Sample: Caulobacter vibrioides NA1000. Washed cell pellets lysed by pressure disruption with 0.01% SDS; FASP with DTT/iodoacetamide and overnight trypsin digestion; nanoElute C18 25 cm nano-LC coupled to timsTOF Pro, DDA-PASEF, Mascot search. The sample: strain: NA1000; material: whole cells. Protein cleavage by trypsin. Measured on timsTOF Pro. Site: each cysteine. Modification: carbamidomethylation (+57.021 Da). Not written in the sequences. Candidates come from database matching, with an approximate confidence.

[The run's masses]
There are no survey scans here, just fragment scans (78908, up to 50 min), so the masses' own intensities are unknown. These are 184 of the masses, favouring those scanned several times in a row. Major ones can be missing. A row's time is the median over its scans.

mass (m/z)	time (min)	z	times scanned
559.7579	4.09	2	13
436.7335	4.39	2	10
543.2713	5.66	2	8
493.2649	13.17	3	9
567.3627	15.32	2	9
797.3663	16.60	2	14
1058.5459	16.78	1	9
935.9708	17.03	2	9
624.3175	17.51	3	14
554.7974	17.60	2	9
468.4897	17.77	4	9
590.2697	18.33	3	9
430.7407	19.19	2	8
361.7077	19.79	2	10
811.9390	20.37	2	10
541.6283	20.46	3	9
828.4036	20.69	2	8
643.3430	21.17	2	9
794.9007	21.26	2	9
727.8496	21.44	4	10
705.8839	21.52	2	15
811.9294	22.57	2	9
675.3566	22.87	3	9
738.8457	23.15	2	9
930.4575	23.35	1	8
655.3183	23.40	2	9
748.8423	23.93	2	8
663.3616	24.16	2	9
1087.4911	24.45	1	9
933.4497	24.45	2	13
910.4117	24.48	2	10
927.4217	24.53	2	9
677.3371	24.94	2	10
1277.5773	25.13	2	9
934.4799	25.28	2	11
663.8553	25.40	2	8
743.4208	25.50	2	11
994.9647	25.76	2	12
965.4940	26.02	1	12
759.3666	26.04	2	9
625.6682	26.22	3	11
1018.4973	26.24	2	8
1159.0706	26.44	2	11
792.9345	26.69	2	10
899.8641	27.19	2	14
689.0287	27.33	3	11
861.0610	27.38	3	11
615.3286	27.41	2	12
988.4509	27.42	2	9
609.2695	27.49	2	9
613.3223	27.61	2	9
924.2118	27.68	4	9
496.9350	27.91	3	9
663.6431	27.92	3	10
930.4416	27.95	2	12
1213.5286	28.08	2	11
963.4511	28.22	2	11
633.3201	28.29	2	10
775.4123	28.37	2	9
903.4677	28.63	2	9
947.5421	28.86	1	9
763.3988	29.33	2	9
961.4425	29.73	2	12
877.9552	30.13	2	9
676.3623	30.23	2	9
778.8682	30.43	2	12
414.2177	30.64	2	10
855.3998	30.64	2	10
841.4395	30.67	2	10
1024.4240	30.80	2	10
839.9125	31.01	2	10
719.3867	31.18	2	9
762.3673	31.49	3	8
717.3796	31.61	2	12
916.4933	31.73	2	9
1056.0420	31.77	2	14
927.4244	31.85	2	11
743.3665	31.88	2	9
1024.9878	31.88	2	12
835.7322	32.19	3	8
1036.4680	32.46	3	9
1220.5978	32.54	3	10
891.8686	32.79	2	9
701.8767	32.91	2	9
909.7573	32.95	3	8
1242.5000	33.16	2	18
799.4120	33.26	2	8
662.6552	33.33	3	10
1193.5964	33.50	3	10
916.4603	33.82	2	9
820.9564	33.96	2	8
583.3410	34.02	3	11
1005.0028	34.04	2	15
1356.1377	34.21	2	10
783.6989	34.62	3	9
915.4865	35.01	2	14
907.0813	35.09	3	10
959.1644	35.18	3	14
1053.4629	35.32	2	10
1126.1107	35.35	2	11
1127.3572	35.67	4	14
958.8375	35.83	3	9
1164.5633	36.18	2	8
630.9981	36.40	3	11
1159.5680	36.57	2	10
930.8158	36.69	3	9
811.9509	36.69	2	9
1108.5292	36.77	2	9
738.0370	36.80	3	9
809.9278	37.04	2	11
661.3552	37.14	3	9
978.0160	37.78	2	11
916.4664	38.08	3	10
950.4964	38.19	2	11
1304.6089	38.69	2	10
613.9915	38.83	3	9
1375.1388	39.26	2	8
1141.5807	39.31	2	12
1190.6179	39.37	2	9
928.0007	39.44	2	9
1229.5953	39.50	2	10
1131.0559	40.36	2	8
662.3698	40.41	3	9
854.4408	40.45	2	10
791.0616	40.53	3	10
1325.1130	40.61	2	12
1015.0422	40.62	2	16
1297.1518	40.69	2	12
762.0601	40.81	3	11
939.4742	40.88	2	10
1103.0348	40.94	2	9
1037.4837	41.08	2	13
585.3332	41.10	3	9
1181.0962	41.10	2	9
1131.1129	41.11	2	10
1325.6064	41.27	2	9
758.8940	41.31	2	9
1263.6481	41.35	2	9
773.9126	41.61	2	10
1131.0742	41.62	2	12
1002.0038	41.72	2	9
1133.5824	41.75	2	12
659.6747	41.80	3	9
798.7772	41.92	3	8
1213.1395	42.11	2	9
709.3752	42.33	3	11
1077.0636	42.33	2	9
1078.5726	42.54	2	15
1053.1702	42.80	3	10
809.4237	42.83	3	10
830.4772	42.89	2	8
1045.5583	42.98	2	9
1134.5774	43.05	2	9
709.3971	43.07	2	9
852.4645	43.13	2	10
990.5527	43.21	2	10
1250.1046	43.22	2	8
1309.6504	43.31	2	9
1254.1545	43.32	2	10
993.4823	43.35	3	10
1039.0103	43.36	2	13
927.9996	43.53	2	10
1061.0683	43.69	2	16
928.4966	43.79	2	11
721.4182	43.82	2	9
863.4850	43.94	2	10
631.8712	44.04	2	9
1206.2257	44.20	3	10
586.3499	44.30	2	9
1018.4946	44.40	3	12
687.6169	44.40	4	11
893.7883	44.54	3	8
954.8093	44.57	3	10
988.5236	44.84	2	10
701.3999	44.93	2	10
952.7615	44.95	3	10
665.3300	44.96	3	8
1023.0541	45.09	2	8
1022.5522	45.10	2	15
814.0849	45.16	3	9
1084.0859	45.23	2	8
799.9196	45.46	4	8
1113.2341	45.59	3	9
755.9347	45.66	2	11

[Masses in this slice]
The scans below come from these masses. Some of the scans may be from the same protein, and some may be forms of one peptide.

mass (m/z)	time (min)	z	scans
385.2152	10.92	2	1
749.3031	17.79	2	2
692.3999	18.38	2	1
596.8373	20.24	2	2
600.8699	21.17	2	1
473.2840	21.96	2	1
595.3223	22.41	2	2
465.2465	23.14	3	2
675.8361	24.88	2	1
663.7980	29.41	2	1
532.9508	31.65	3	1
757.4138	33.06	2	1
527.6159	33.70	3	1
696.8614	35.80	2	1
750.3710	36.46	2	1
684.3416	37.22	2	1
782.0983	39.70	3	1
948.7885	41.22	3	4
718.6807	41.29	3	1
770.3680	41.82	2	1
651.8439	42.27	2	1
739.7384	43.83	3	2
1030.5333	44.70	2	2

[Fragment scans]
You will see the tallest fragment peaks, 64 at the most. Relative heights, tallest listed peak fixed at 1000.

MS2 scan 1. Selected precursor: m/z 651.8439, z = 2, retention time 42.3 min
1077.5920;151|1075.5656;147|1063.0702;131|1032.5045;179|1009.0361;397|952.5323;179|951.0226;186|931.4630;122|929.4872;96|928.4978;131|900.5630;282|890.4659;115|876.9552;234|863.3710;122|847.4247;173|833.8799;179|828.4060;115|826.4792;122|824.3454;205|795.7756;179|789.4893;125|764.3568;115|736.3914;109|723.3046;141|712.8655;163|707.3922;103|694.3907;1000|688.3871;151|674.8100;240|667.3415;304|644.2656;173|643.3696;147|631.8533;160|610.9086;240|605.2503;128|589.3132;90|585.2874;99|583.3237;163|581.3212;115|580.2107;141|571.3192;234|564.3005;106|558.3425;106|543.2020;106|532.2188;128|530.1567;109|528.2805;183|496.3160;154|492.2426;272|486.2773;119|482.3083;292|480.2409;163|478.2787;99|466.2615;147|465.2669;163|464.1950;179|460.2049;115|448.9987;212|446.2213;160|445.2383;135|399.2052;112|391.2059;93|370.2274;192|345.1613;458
Call: AGVFSFPDLPPR (prob. 0.90)
Protein: HipA-family phosphatidylinositol 3/4-kinase (CCNA_02858, A0A0H3CA56)
Fragment annotation: 482.3083 = y4+, 694.3907 = y6+, 928.4978 = y8+, 1075.5656 = y9+

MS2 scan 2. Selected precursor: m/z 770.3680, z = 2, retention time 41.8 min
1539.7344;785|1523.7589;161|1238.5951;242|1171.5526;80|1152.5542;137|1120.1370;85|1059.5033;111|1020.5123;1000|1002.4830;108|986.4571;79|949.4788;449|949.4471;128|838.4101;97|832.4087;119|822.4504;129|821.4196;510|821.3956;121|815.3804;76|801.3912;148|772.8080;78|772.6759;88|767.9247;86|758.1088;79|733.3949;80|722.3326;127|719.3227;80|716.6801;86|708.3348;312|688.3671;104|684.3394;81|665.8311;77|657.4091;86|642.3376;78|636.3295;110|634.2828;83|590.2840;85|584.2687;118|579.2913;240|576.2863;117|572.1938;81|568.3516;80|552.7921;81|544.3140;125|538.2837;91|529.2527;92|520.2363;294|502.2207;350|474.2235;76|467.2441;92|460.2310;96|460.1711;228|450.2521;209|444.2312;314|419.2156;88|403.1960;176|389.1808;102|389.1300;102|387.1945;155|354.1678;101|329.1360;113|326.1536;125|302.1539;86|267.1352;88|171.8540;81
Call: MGLSMAQLEEQFR (prob. 0.99)
Protein: HipA-family phosphatidylinositol 3/4-kinase (CCNA_02858, A0A0H3CA56)
Fragment annotation: 302.1539 = b3+, 389.1808 = b4+, 444.2312 = internal-MAQL, 450.2521 = y3+, 502.2207 = b5-H2O+, 520.2363 = b5+, 576.2863 = y9++, 579.2913 = y4+, 708.3348 = y5+, 719.3227 = b7+, 815.3804 = b8-NH3+, 821.4196 = y6+, 832.4087 = b8+, 949.4788 = y7+, 1020.5123 = y8+, 1238.5951 = y10+, 1539.7344 = precursor+

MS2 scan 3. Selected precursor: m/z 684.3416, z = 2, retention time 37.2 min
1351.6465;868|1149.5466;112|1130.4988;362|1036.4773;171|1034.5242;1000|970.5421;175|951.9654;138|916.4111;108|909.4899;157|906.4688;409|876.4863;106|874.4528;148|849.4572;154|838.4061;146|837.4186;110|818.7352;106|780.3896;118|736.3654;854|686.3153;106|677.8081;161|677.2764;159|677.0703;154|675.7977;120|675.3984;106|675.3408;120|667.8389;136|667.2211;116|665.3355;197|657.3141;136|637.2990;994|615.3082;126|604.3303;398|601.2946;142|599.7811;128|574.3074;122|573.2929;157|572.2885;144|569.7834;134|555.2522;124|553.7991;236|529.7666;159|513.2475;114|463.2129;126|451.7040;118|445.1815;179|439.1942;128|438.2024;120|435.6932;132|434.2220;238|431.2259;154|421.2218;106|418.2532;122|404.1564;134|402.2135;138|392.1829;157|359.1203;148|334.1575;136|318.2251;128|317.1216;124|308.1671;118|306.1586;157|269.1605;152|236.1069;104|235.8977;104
Call: WFGAGIVAAGM[Oxidation]GSK (prob. 0.90)
Protein: 4-hydroxy-2-oxoglutarate aldolase/2-dehydro-3-deoxyphosphogluconate aldolase (CCNA_01562, A0A0H3C6Y5)
Fragment annotation: 306.1586 = a2+, 334.1575 = b2+, 431.2259 = y5-CH4SO+, 438.2024 = y4+, 637.2990 = y7+, 675.3408 = precursor-H2O++, 736.3654 = y8+, 849.4572 = y9+, 906.4688 = y10+, 1034.5242 = y12+

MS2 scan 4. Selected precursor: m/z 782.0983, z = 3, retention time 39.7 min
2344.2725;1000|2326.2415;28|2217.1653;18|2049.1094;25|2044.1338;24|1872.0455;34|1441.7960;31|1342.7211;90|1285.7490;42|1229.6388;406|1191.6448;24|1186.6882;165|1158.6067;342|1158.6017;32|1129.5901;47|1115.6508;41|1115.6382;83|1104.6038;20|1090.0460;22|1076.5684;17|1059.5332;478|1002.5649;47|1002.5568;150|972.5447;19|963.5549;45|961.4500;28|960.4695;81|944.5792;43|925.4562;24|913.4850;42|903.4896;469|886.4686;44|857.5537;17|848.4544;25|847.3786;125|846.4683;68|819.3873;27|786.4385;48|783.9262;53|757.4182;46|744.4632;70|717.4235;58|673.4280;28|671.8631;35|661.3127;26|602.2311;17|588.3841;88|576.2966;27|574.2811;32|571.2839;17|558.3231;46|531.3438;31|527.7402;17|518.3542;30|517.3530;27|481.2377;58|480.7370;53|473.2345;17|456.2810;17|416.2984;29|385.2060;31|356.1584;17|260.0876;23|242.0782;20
Call: KGDTATSGEIVVALVGEEATLKR (prob. 0.99)
Protein: LexA repressor (lexA, Q9A724)
Fragment annotation: 416.2984 = y3+, 473.2345 = b5+, 480.7370 = b10++, 481.2377 = b10++ iso1, 517.3530 = y4+, 558.3231 = y10++, 571.2839 = b12-NH3++, 574.2811 = b6+, 588.3841 = y5+, 661.3127 = b7+, 671.8631 = b14++, 717.4235 = y6+, 819.3873 = a9+, 846.4683 = y7+, 847.3786 = b9+, 886.4686 = y8-NH3+, 903.4896 = y8+, 960.4695 = b10+, 1002.5568 = y9+, 1059.5332 = b11+, 1076.5684 = b22-H2O++, 1115.6382 = y10+, 1158.6017 = b12+, 1186.6882 = y11+, 1229.6388 = b13+, 1285.7490 = y12+, 1342.7211 = b14+, 1441.7960 = b15+, 1872.0455 = y18+, 2044.1338 = y20+, 2344.2725 = precursor+

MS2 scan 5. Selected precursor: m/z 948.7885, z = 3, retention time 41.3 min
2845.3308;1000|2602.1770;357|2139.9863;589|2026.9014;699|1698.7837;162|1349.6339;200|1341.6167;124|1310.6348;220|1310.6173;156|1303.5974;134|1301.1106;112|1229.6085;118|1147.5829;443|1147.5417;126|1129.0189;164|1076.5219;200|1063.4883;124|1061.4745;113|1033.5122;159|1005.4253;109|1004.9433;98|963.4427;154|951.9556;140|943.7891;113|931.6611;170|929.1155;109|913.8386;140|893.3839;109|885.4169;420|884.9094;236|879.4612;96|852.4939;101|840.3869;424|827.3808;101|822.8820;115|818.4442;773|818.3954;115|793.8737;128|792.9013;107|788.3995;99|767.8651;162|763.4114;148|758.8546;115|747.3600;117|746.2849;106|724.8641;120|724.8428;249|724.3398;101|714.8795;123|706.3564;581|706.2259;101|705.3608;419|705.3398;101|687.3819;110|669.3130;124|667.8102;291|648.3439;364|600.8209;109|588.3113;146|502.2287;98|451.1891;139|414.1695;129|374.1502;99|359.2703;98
Call: KIPYSPGCGSASEISYAEELGCEIVK (prob. 0.90)
Protein: 4-hydroxy-2-oxoglutarate aldolase/2-dehydro-3-deoxyphosphogluconate aldolase (CCNA_01562, A0A0H3C6Y5)
Fragment annotation: 359.2703 = y3+, 502.2287 = internal-PYSPG, 648.3439 = y5+, 667.8102 = b13++, 705.3608 = y6+, 724.3398 = b14++, 747.3600 = y13-NH3++, 758.8546 = b15-H2O++, 767.8651 = b15++, 818.4442 = y7+, 840.3869 = b16-H2O++, 884.9094 = b17++, 885.4169 = b8-H2O+, 1004.9433 = b19-H2O++, 1005.4253 = b19-NH3++, 1061.4745 = b20-H2O++, 1076.5219 = y9+, 1147.5829 = y10+, 1310.6348 = y11+, 1349.6339 = b25++, 2026.9014 = b19+, 2139.9863 = b20+

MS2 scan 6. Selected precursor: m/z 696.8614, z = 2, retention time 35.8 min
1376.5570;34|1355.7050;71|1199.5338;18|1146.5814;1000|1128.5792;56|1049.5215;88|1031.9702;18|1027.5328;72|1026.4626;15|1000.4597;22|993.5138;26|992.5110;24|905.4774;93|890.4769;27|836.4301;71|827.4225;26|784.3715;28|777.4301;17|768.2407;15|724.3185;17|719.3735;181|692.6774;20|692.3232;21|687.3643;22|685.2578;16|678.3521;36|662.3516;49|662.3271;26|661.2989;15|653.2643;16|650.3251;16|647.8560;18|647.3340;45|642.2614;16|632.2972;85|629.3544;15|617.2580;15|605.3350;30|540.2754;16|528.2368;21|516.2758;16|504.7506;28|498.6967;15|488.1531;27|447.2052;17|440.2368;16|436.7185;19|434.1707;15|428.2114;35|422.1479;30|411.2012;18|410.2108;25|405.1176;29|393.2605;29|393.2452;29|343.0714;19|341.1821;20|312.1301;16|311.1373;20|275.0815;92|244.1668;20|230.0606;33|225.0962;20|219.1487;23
Call: VFPGSSVGGPDFVK (prob. 0.99)
Protein: 4-hydroxy-2-oxoglutarate aldolase/2-dehydro-3-deoxyphosphogluconate aldolase (CCNA_01562, A0A0H3C6Y5)
Fragment annotation: 219.1487 = a2+, 393.2452 = y3+, 428.2114 = internal-PGSSV, 605.3350 = y5+, 647.3340 = y13++, 662.3516 = y6+, 719.3735 = y7+, 905.4774 = y9+, 992.5110 = y10+, 993.5138 = y10+ iso1, 1000.4597 = b11+, 1049.5215 = y11+, 1128.5792 = y12-H2O+, 1146.5814 = y12+

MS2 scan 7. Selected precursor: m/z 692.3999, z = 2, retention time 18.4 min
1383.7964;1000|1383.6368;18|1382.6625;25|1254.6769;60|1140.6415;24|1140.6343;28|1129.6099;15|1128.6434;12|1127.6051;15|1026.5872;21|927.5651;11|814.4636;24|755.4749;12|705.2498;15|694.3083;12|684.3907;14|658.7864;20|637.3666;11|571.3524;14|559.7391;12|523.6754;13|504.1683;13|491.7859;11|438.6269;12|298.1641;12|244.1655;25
Call: KKGGSIALEAANPK (prob. 0.90)
Protein: LexA repressor (lexA, Q9A724)
Fragment annotation: 244.1655 = y2+, 571.3524 = b6+, 755.4749 = b8+, 1026.5872 = b11+, 1127.6051 = y12+, 1140.6343 = b12+, 1383.7964 = precursor+

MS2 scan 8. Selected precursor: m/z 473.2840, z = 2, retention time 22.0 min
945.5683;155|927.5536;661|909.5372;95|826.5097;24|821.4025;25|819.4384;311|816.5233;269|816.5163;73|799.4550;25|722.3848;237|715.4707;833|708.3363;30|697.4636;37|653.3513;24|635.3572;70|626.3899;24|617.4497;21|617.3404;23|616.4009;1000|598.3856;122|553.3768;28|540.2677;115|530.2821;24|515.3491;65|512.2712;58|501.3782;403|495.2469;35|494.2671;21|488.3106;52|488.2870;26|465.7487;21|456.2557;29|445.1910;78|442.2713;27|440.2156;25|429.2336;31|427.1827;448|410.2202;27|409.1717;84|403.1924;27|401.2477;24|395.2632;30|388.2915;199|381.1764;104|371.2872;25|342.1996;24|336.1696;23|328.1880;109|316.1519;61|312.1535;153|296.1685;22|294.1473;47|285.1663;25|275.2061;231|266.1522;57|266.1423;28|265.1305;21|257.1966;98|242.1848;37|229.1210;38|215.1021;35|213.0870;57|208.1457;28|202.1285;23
Call: ETVDLIKK (prob. 0.99)
Protein: 4-hydroxy-2-oxoglutarate aldolase/2-dehydro-3-deoxyphosphogluconate aldolase (CCNA_01562, A0A0H3C6Y5)
Fragment annotation: 213.0870 = b2-H2O+, 215.1021 = internal-VD, 242.1848 = internal-IK, 257.1966 = y2-H2O+, 275.2061 = y2+, 312.1535 = b3-H2O+, 316.1519 = internal-TVD, 328.1880 = internal-VDL, 342.1996 = internal-DLI, 388.2915 = y3+, 427.1827 = b4-H2O+, 429.2336 = internal-TVDL, 445.1910 = b4+, 501.3782 = y4+, 540.2677 = b5-H2O+, 598.3856 = y5-H2O+, 616.4009 = y5+, 653.3513 = b6-H2O+, 697.4636 = y6-H2O+, 715.4707 = y6+, 799.4550 = b7+, 816.5163 = y7+

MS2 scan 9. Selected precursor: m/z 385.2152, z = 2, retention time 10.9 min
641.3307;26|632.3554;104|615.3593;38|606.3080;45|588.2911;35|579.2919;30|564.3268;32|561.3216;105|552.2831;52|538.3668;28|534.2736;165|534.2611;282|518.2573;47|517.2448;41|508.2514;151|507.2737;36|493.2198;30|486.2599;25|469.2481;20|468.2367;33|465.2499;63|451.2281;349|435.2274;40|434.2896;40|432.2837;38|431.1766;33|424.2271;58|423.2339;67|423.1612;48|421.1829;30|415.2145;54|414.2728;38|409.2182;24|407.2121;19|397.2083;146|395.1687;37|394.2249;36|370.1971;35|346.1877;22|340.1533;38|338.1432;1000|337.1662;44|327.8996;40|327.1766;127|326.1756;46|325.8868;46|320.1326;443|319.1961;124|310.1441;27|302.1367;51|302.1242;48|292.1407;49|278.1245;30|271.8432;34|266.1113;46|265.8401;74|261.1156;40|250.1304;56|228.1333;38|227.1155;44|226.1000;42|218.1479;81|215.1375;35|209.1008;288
Call: HAELTAK (prob. 0.99)
Protein: Multidrug resistance ABC transporter, ATP-binding and permease components (CCNA_03533, A0A0H3CF72)
Fragment annotation: 209.1008 = b2+, 215.1375 = internal-LT, 218.1479 = y2+, 319.1961 = y3+, 320.1326 = b3-H2O+, 338.1432 = b3+, 414.2728 = y4-H2O+, 415.2145 = internal-AELT, 423.2339 = a4+, 432.2837 = y4+, 451.2281 = b4+, 534.2611 = b5-H2O+, 552.2831 = b5+, 561.3216 = y5+, 632.3554 = y6+

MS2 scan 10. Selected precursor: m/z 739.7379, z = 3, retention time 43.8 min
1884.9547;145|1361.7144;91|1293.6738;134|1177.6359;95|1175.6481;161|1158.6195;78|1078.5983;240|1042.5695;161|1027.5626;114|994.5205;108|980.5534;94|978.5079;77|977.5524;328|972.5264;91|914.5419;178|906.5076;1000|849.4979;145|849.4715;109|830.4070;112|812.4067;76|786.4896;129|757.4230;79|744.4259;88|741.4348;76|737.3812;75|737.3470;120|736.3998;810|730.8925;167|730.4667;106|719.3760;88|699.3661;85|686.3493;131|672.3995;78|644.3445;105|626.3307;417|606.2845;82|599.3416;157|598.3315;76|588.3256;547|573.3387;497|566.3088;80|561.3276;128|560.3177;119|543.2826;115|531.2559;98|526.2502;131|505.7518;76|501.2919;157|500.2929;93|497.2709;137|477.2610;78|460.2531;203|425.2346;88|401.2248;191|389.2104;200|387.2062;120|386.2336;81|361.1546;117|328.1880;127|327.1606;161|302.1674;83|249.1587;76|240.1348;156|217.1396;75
Call: VIMGVGSIVDAPTAGIYIANGAK (prob. 0.99)
Protein: 4-hydroxy-2-oxoglutarate aldolase/2-dehydro-3-deoxyphosphogluconate aldolase (CCNA_01562, A0A0H3C6Y5)
Fragment annotation: 328.1880 = internal-IVD, 389.2104 = y4+, 401.2248 = b4+, 460.2531 = y5+, 500.2929 = b5+, 573.3387 = y6+, 588.3256 = y12++, 626.3307 = b7-H2O+, 644.3445 = b7+, 719.3760 = y7-NH3+, 730.8925 = y15++, 736.3998 = y7+, 757.4230 = b8+, 906.5076 = y9+, 977.5524 = y10+, 994.5205 = y21-NH3++, 1042.5695 = b11+, 1078.5983 = y11+, 1158.6195 = y12-NH3+, 1175.6481 = y12+, 1293.6738 = b14-H2O+, 1361.7144 = y14+

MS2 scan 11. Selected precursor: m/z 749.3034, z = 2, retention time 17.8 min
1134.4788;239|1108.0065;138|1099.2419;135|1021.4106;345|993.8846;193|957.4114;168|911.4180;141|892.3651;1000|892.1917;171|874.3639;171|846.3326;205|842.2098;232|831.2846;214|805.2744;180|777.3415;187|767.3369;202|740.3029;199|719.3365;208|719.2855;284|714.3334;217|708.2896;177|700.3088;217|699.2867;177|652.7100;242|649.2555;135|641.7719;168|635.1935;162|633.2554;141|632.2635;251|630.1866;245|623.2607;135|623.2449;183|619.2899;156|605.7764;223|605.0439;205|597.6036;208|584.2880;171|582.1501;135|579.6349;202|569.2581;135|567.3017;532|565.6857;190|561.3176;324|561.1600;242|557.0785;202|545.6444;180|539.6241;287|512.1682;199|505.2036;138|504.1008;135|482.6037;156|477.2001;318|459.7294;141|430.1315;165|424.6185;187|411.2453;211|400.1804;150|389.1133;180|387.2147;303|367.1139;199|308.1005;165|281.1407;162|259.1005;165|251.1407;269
Call: TDM[Oxidation]IEDEDETGAR (prob. 0.45); TDM[Oxidation]LEDEDETGAR (prob. 0.45)
Mass alone cannot separate the I and L versions.
Protein: Multidrug resistance ABC transporter, ATP-binding and permease components (CCNA_03533, A0A0H3CF72)
Fragment annotation for the leading candidate: 477.2001 = b4+, 632.2635 = y11-H2O++, 740.3029 = precursor-H2O++, 777.3415 = y7+, 874.3639 = y8-H2O+, 892.3651 = y8+, 1021.4106 = y9+, 1134.4788 = y10+

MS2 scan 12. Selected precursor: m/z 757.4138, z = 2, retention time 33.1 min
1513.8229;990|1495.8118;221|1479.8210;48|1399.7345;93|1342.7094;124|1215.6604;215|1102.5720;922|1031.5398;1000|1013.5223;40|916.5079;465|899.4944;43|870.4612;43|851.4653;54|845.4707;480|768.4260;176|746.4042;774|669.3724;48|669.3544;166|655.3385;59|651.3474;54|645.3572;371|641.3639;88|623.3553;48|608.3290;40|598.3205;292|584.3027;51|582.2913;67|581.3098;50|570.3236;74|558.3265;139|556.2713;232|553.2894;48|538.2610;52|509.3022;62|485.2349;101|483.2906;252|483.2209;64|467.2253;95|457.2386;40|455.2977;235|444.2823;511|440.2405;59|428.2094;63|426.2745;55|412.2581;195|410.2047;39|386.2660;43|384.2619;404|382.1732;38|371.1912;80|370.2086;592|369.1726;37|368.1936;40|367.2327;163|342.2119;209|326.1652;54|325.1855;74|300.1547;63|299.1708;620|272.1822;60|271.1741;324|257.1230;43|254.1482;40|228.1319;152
Call: IGGALADAVTSNPTVK (prob. 0.99)
Protein: Multidrug resistance ABC transporter, ATP-binding and permease components (CCNA_03533, A0A0H3CF72)
Fragment annotation: 228.1319 = b3+, 271.1741 = a4+, 299.1708 = b4+, 300.1547 = internal-LAD, 371.1912 = internal-ALAD, 384.2619 = a5+, 412.2581 = b5+, 426.2745 = y4-H2O+, 444.2823 = y4+, 455.2977 = a6+, 483.2906 = b6+, 558.3265 = y5+, 570.3236 = a7+, 598.3205 = b7+, 608.3290 = y12++, 641.3639 = a8+, 645.3572 = y6+, 651.3474 = b8-H2O+, 669.3544 = b8+, 746.4042 = y7+, 768.4260 = b9+, 845.4707 = y8+, 851.4653 = b10-H2O+, 899.4944 = y9-NH3+, 916.5079 = y9+, 1013.5223 = y10-H2O+, 1031.5398 = y10+, 1102.5720 = y11+, 1215.6604 = y12+, 1513.8229 = precursor+

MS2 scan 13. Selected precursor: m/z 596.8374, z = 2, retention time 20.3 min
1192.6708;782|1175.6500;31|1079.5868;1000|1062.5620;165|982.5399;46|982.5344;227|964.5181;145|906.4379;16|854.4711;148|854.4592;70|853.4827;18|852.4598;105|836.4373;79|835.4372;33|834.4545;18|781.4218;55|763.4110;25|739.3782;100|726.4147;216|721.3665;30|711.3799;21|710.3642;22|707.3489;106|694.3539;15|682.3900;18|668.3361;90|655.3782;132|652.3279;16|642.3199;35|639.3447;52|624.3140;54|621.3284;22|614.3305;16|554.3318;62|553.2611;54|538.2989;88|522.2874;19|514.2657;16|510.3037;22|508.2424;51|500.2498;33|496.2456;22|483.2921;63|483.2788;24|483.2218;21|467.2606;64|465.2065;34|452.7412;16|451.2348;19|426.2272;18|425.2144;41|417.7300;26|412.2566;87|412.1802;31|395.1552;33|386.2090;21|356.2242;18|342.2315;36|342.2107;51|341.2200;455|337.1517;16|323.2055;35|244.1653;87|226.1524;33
Call: LPQQATAAAPPK (prob. 0.99)
Protein: LexA repressor (lexA, Q9A724)
Fragment annotation: 244.1653 = y2+, 323.2055 = y3-H2O+, 341.2200 = y3+, 412.2566 = y4+, 425.2144 = internal-PQQA, 467.2606 = b4+, 483.2921 = y5+, 510.3037 = a5+, 538.2989 = b5+, 554.3318 = y6+, 639.3447 = b6+, 655.3782 = y7+, 726.4147 = y8+, 763.4110 = b8-H2O+, 781.4218 = b8+, 834.4545 = b9-H2O+, 835.4372 = b9-NH3+, 852.4598 = b9+, 854.4711 = y9+, 964.5181 = y10-H2O+, 982.5344 = y10+, 1062.5620 = y11-NH3+, 1079.5868 = y11+, 1192.6708 = precursor+

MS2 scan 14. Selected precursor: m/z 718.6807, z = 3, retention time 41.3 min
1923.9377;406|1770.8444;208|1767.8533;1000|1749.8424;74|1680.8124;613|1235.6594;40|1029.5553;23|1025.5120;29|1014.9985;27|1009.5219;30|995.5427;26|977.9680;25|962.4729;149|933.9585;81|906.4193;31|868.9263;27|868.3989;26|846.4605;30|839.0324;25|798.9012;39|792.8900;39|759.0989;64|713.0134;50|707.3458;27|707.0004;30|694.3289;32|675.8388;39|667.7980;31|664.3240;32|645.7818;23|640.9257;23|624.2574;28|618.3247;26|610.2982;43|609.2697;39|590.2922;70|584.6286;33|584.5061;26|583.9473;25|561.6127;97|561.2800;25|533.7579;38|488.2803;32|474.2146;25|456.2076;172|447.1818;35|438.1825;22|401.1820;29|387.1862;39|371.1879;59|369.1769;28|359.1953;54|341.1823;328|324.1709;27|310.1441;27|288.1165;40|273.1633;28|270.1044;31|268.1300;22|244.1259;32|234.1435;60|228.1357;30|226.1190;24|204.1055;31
Call: ETGVSPSFDEMKEALDLASK (prob. 0.90)
Protein: LexA repressor (lexA, Q9A724)
Fragment annotation: 234.1435 = y2+, 270.1044 = b3-H2O+, 288.1165 = b3+, 341.1823 = internal-GVSP, 369.1769 = b4-H2O+, 387.1862 = b4+, 456.2076 = b5-H2O+, 474.2146 = b5+, 645.7818 = b12-H2O++, 713.0134 = precursor-NH3+++, 846.4605 = y8+, 933.9585 = y17++, 962.4729 = y18++, 1680.8124 = y15+, 1749.8424 = y16-H2O+, 1767.8533 = y16+, 1923.9377 = y18+

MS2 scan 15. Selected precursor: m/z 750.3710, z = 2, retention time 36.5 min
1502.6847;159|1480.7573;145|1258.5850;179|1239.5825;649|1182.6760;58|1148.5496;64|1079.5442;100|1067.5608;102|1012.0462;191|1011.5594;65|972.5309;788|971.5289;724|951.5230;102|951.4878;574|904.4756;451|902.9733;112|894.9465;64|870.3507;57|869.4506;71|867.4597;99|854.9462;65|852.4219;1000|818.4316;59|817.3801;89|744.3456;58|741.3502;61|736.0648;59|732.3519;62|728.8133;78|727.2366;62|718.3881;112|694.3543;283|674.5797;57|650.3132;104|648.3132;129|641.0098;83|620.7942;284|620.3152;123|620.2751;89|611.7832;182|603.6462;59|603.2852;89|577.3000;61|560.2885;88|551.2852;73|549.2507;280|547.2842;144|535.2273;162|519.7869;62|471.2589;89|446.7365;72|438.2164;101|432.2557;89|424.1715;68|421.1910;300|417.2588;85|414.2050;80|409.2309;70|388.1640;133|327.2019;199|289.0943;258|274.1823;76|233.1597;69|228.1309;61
Call: LFCQVTGFDGTVR (prob. 0.99)
Protein: Cytochrome c oxidase assembly protein CtaG (ctaG, A0A0H3CBS6)
Fragment annotation: 274.1823 = y2+, 388.1640 = internal-CQV, 421.1910 = b3+, 432.2557 = y4+, 547.2842 = y5+, 549.2507 = b4+, 611.7832 = y11-NH3++, 648.3132 = b5+, 694.3543 = y6+, 852.4219 = y8+, 951.4878 = y9+, 1079.5442 = y10+, 1239.5825 = y11+

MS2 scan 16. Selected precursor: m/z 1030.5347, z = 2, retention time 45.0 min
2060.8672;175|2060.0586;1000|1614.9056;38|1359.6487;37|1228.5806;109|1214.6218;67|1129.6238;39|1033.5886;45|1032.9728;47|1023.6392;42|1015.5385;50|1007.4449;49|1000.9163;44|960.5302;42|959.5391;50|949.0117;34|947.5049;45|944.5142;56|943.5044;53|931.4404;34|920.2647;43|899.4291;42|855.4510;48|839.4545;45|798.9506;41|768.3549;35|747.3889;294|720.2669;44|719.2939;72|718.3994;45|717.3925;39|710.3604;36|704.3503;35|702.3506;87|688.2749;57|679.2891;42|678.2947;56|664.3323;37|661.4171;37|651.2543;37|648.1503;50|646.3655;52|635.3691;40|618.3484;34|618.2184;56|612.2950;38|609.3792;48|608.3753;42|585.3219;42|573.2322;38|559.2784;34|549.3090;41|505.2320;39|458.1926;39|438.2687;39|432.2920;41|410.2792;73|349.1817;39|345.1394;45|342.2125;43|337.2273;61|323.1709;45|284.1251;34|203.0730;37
Call: GDTATSGEIVVALVGEEATLK (prob. 0.90)
Protein: LexA repressor (lexA, Q9A724)
Fragment annotation: 345.1394 = b4+, 719.2939 = b8+, 747.3889 = y7+, 798.9506 = y16-H2O++, 931.4404 = b10+, 944.5142 = y19++, 959.5391 = y9+, 1214.6218 = b13+, 1614.9056 = y16+

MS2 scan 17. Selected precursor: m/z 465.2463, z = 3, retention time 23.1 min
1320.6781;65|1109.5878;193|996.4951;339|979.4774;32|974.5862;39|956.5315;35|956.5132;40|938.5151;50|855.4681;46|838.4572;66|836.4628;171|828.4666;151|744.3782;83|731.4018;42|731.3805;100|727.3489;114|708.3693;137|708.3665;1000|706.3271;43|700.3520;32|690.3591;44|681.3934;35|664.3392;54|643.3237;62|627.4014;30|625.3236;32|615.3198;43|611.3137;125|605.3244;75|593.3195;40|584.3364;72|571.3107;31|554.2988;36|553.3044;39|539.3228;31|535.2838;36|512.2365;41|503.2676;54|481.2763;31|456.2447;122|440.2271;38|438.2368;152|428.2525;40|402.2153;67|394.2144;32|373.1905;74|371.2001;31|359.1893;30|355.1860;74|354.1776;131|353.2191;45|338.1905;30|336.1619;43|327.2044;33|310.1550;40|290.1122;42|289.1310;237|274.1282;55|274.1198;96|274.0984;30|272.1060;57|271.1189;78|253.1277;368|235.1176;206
Call: unknown

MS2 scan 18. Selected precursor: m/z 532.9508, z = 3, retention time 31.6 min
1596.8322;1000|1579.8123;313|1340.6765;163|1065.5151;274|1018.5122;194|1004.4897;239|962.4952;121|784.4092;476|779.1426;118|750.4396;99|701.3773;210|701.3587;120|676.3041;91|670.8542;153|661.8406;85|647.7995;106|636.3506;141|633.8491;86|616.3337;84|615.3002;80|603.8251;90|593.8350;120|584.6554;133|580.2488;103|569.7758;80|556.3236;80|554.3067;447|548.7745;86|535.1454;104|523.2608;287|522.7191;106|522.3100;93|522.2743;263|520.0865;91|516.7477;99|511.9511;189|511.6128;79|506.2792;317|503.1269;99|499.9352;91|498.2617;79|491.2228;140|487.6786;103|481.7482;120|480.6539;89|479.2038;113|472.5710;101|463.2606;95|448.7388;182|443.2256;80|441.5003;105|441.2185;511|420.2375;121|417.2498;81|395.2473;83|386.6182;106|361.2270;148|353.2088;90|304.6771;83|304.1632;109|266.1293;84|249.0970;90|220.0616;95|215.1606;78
Call: KQHELLM[Oxidation]FIHER (prob. 0.99)
Protein: LexA repressor (lexA, Q9A724)
Fragment annotation: 304.1632 = y2+, 441.2185 = y3+, 448.7388 = b7++, 522.2743 = b8++, 523.2608 = b4+, 554.3067 = y4+, 636.3506 = b5+, 661.8406 = y10-H2O++, 701.3773 = y5+, 784.4092 = y6-CH4SO+, 1340.6765 = y10+, 1596.8322 = precursor+

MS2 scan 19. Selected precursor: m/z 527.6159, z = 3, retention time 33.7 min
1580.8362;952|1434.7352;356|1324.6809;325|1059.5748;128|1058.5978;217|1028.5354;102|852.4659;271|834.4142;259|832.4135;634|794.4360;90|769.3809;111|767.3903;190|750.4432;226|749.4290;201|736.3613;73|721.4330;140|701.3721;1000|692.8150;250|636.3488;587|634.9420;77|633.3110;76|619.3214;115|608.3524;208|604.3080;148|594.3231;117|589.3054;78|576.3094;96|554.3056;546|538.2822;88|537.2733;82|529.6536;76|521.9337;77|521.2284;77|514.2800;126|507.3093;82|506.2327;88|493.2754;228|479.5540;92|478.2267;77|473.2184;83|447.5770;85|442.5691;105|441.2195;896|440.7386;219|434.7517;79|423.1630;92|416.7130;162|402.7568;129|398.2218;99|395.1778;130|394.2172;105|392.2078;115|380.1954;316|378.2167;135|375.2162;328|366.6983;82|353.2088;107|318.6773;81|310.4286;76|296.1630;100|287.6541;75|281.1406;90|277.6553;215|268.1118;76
Against scan 18, this peptide measures about 16.00 Da lighter. Recurring here: that scan's b5+, y3+, y4+ and y5+. Moved by the same mass, divided by the ion's charge: scan 18's b7++ to 440.7386, b8++ to 514.2800, y10+ to 1324.6809.
Call: KQHELLMFIHER (prob. 0.99)
Protein: LexA repressor (lexA, Q9A724)
Fragment annotation: 277.6553 = y4++, 318.6773 = b5++, 375.2162 = b6++, 380.1954 = internal-HEL, 394.2172 = b3+, 398.2218 = internal-FIH, 416.7130 = y6++, 440.7386 = b7++, 441.2195 = y3+, 493.2754 = internal-HELL, 506.2327 = b4-NH3+, 514.2800 = b8++, 521.9337 = precursor-NH3+++, 537.2733 = y4-NH3+, 554.3056 = y4+, 594.3231 = y9++, 608.3524 = a5+, 619.3214 = b5-NH3+, 636.3488 = b5+, 701.3721 = y5+, 721.4330 = a6+, 749.4290 = b6+, 832.4135 = y6+, 1324.6809 = y10+, 1434.7352 = y11-H2O+, 1580.8362 = precursor+

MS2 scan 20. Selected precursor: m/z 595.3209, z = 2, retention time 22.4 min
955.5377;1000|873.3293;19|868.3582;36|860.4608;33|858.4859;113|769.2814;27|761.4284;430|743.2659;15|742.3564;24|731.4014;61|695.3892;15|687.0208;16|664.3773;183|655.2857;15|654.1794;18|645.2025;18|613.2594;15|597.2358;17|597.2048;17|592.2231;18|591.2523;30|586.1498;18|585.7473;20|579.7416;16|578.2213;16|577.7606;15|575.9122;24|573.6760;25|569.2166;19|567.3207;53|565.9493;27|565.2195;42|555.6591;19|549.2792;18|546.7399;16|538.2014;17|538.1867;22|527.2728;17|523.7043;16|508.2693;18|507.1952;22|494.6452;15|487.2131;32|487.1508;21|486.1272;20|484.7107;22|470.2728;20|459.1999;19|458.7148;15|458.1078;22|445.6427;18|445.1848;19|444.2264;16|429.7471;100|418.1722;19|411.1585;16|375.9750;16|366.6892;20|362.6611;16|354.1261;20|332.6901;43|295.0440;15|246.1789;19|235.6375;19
Call: YAPPPPPPPTR (prob. 0.99)
Protein: Uncharacterized protein (CCNA_03119, A0A0H3CBG2)
Fragment annotation: 332.6901 = y6++, 429.7471 = y8++, 470.2728 = y4+, 567.3207 = y5+, 664.3773 = y6+, 761.4284 = y7+, 858.4859 = y8+, 955.5377 = y9+

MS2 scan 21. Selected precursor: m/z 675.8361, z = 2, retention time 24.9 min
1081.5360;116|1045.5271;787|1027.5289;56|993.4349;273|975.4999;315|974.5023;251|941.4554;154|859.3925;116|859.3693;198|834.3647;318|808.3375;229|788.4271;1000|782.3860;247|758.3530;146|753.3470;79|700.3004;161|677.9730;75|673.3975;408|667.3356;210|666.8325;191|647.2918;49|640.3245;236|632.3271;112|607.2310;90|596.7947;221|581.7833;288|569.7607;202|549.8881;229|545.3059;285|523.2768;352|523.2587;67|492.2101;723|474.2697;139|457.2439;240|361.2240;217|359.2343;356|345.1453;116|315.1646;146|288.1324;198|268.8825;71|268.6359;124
Call: ASFADADKADALR (prob. 0.99)
Protein: HipA-family phosphatidylinositol 3/4-kinase (CCNA_02858, A0A0H3CA56)
Fragment annotation: 288.1324 = b3-H2O+, 315.1646 = internal-ADK, 359.2343 = y3+, 457.2439 = y4-NH3+, 474.2697 = y4+, 492.2101 = b5+, 523.2587 = y10++, 545.3059 = y5+, 596.7947 = y11++, 640.3245 = y12++, 666.8325 = precursor-H2O++, 667.3356 = precursor-NH3++, 673.3975 = y6+, 788.4271 = y7+, 859.3925 = b9-H2O+, 974.5023 = y9+, 1027.5289 = y10-H2O+, 1045.5271 = y10+

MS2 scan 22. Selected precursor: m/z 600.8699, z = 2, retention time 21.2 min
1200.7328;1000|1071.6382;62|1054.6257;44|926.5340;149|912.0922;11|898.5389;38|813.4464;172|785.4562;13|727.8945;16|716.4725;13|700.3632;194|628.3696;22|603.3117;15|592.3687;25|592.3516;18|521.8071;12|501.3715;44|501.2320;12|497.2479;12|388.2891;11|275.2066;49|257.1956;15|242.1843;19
Compared with scan 8, this peptide measures about 255.17 Da heavier. Recurring here: scan 8's y2+, y3+ and y4+. Shifted by that mass: that scan's b4+ to 700.3632 (b6+ here), b7+ to 1054.6257 (b9+ here).
Call: VRETVDLIKK (prob. 0.90)
Protein: 4-hydroxy-2-oxoglutarate aldolase/2-dehydro-3-deoxyphosphogluconate aldolase (CCNA_01562, A0A0H3C6Y5)
Fragment annotation: 257.1956 = y2-H2O+, 275.2066 = y2+, 388.2891 = y3+, 501.3715 = y4+, 592.3516 = precursor-NH3++, 700.3632 = b6+, 785.4562 = a7+, 813.4464 = b7+, 898.5389 = a8+, 926.5340 = b8+, 1054.6257 = b9+, 1200.7328 = precursor+

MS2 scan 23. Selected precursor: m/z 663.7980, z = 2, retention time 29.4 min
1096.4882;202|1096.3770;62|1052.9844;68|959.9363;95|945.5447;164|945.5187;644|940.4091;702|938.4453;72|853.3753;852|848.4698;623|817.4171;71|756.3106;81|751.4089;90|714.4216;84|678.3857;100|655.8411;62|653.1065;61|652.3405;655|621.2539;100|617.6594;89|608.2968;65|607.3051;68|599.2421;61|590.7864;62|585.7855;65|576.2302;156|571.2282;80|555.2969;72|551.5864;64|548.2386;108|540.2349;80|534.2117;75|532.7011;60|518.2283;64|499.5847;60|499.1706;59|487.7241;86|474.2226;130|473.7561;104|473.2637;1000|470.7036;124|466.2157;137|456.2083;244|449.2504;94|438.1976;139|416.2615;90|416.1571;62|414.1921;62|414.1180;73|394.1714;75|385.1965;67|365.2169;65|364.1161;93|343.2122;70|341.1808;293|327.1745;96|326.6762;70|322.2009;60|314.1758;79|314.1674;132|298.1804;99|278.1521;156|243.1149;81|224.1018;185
Compared with scan 14, this peptide measures about 827.44 Da lighter. Recurring here: scan 14's b5+. Shifted by that mass: that scan's y15+ to 853.3753 (y7+ here), y16+ to 940.4091 (y8+ here), y18+ to 1096.4882 (y10+ here).
Call: ETGVSPSFDEMK (prob. 0.90)
Protein: LexA repressor (lexA, Q9A724)
Fragment annotation: 278.1521 = y2+, 341.1808 = internal-GVSP, 456.2083 = b5-H2O+, 470.7036 = y8++, 474.2226 = b5+, 540.2349 = y10-NH3++, 576.2302 = internal-PSFDE, 756.3106 = y6+, 853.3753 = y7+, 940.4091 = y8+, 1096.4882 = y10+

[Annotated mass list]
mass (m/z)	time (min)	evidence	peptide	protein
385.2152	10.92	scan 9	HAELTAK	Multidrug resistance ABC transporter, ATP-binding and permease components (A0A0H3CF72)
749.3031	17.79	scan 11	TDM[Oxidation]IEDEDETGAR (I or L uncertain)	Multidrug resistance ABC transporter, ATP-binding and permease components (A0A0H3CF72)
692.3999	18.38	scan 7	KKGGSIALEAANPK	lexA
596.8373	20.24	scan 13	LPQQATAAAPPK	lexA
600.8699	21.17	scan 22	VRETVDLIKK	4-hydroxy-2-oxoglutarate aldolase/2-dehydro-3-deoxyphosphogluconate aldolase (A0A0H3C6Y5)
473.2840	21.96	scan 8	ETVDLIKK	4-hydroxy-2-oxoglutarate aldolase/2-dehydro-3-deoxyphosphogluconate aldolase (A0A0H3C6Y5)
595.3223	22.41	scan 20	YAPPPPPPPTR	Uncharacterized protein (A0A0H3CBG2)
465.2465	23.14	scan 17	unassigned	-
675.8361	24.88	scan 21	ASFADADKADALR	HipA-family phosphatidylinositol 3/4-kinase (A0A0H3CA56)
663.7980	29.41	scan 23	ETGVSPSFDEMK	lexA
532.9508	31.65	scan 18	KQHELLM[Oxidation]FIHER	lexA
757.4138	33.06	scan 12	IGGALADAVTSNPTVK	Multidrug resistance ABC transporter, ATP-binding and permease components (A0A0H3CF72)
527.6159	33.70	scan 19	KQHELLMFIHER	lexA
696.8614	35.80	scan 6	VFPGSSVGGPDFVK	4-hydroxy-2-oxoglutarate aldolase/2-dehydro-3-deoxyphosphogluconate aldolase (A0A0H3C6Y5)
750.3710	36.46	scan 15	LFCQVTGFDGTVR	ctaG
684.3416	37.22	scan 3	WFGAGIVAAGM[Oxidation]GSK	4-hydroxy-2-oxoglutarate aldolase/2-dehydro-3-deoxyphosphogluconate aldolase (A0A0H3C6Y5)
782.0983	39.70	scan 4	KGDTATSGEIVVALVGEEATLKR	lexA
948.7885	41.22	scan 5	KIPYSPGCGSASEISYAEELGCEIVK	4-hydroxy-2-oxoglutarate aldolase/2-dehydro-3-deoxyphosphogluconate aldolase (A0A0H3C6Y5)
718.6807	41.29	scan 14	ETGVSPSFDEMKEALDLASK	lexA
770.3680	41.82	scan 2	MGLSMAQLEEQFR	HipA-family phosphatidylinositol 3/4-kinase (A0A0H3CA56)
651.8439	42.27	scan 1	AGVFSFPDLPPR	HipA-family phosphatidylinositol 3/4-kinase (A0A0H3CA56)
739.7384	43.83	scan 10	VIMGVGSIVDAPTAGIYIANGAK	4-hydroxy-2-oxoglutarate aldolase/2-dehydro-3-deoxyphosphogluconate aldolase (A0A0H3C6Y5)
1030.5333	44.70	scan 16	GDTATSGEIVVALVGEEATLK	lexA

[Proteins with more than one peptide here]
- Scans 1, 2 and 21: 3 peptides of HipA-family phosphatidylinositol 3/4-kinase (CCNA_02858, A0A0H3CA56). These scans cover residues 50-61, 151-163 and 302-314 of its 435 residues.
- Scans 3, 5, 6, 8, 10 and 22: 6 peptides of 4-hydroxy-2-oxoglutarate aldolase/2-dehydro-3-deoxyphosphogluconate aldolase (CCNA_01562, A0A0H3C6Y5). These scans cover residues 71-93, 112-151, 178-191 and 210-219 of its 224 residues.
- Scans 4, 7, 13, 14, 16, 18, 19 and 23: 7 peptides of LexA repressor (lexA, Q9A724). These scans cover residues 5-16, 19-38, 69-80, 171-193 and 196-209 of its 234 residues.
- Scans 9, 11 and 12: 3 peptides of Multidrug resistance ABC transporter, ATP-binding and permease components (CCNA_03533, A0A0H3CF72). These scans cover residues 2-14, 216-231 and 576-582 of its 597 residues.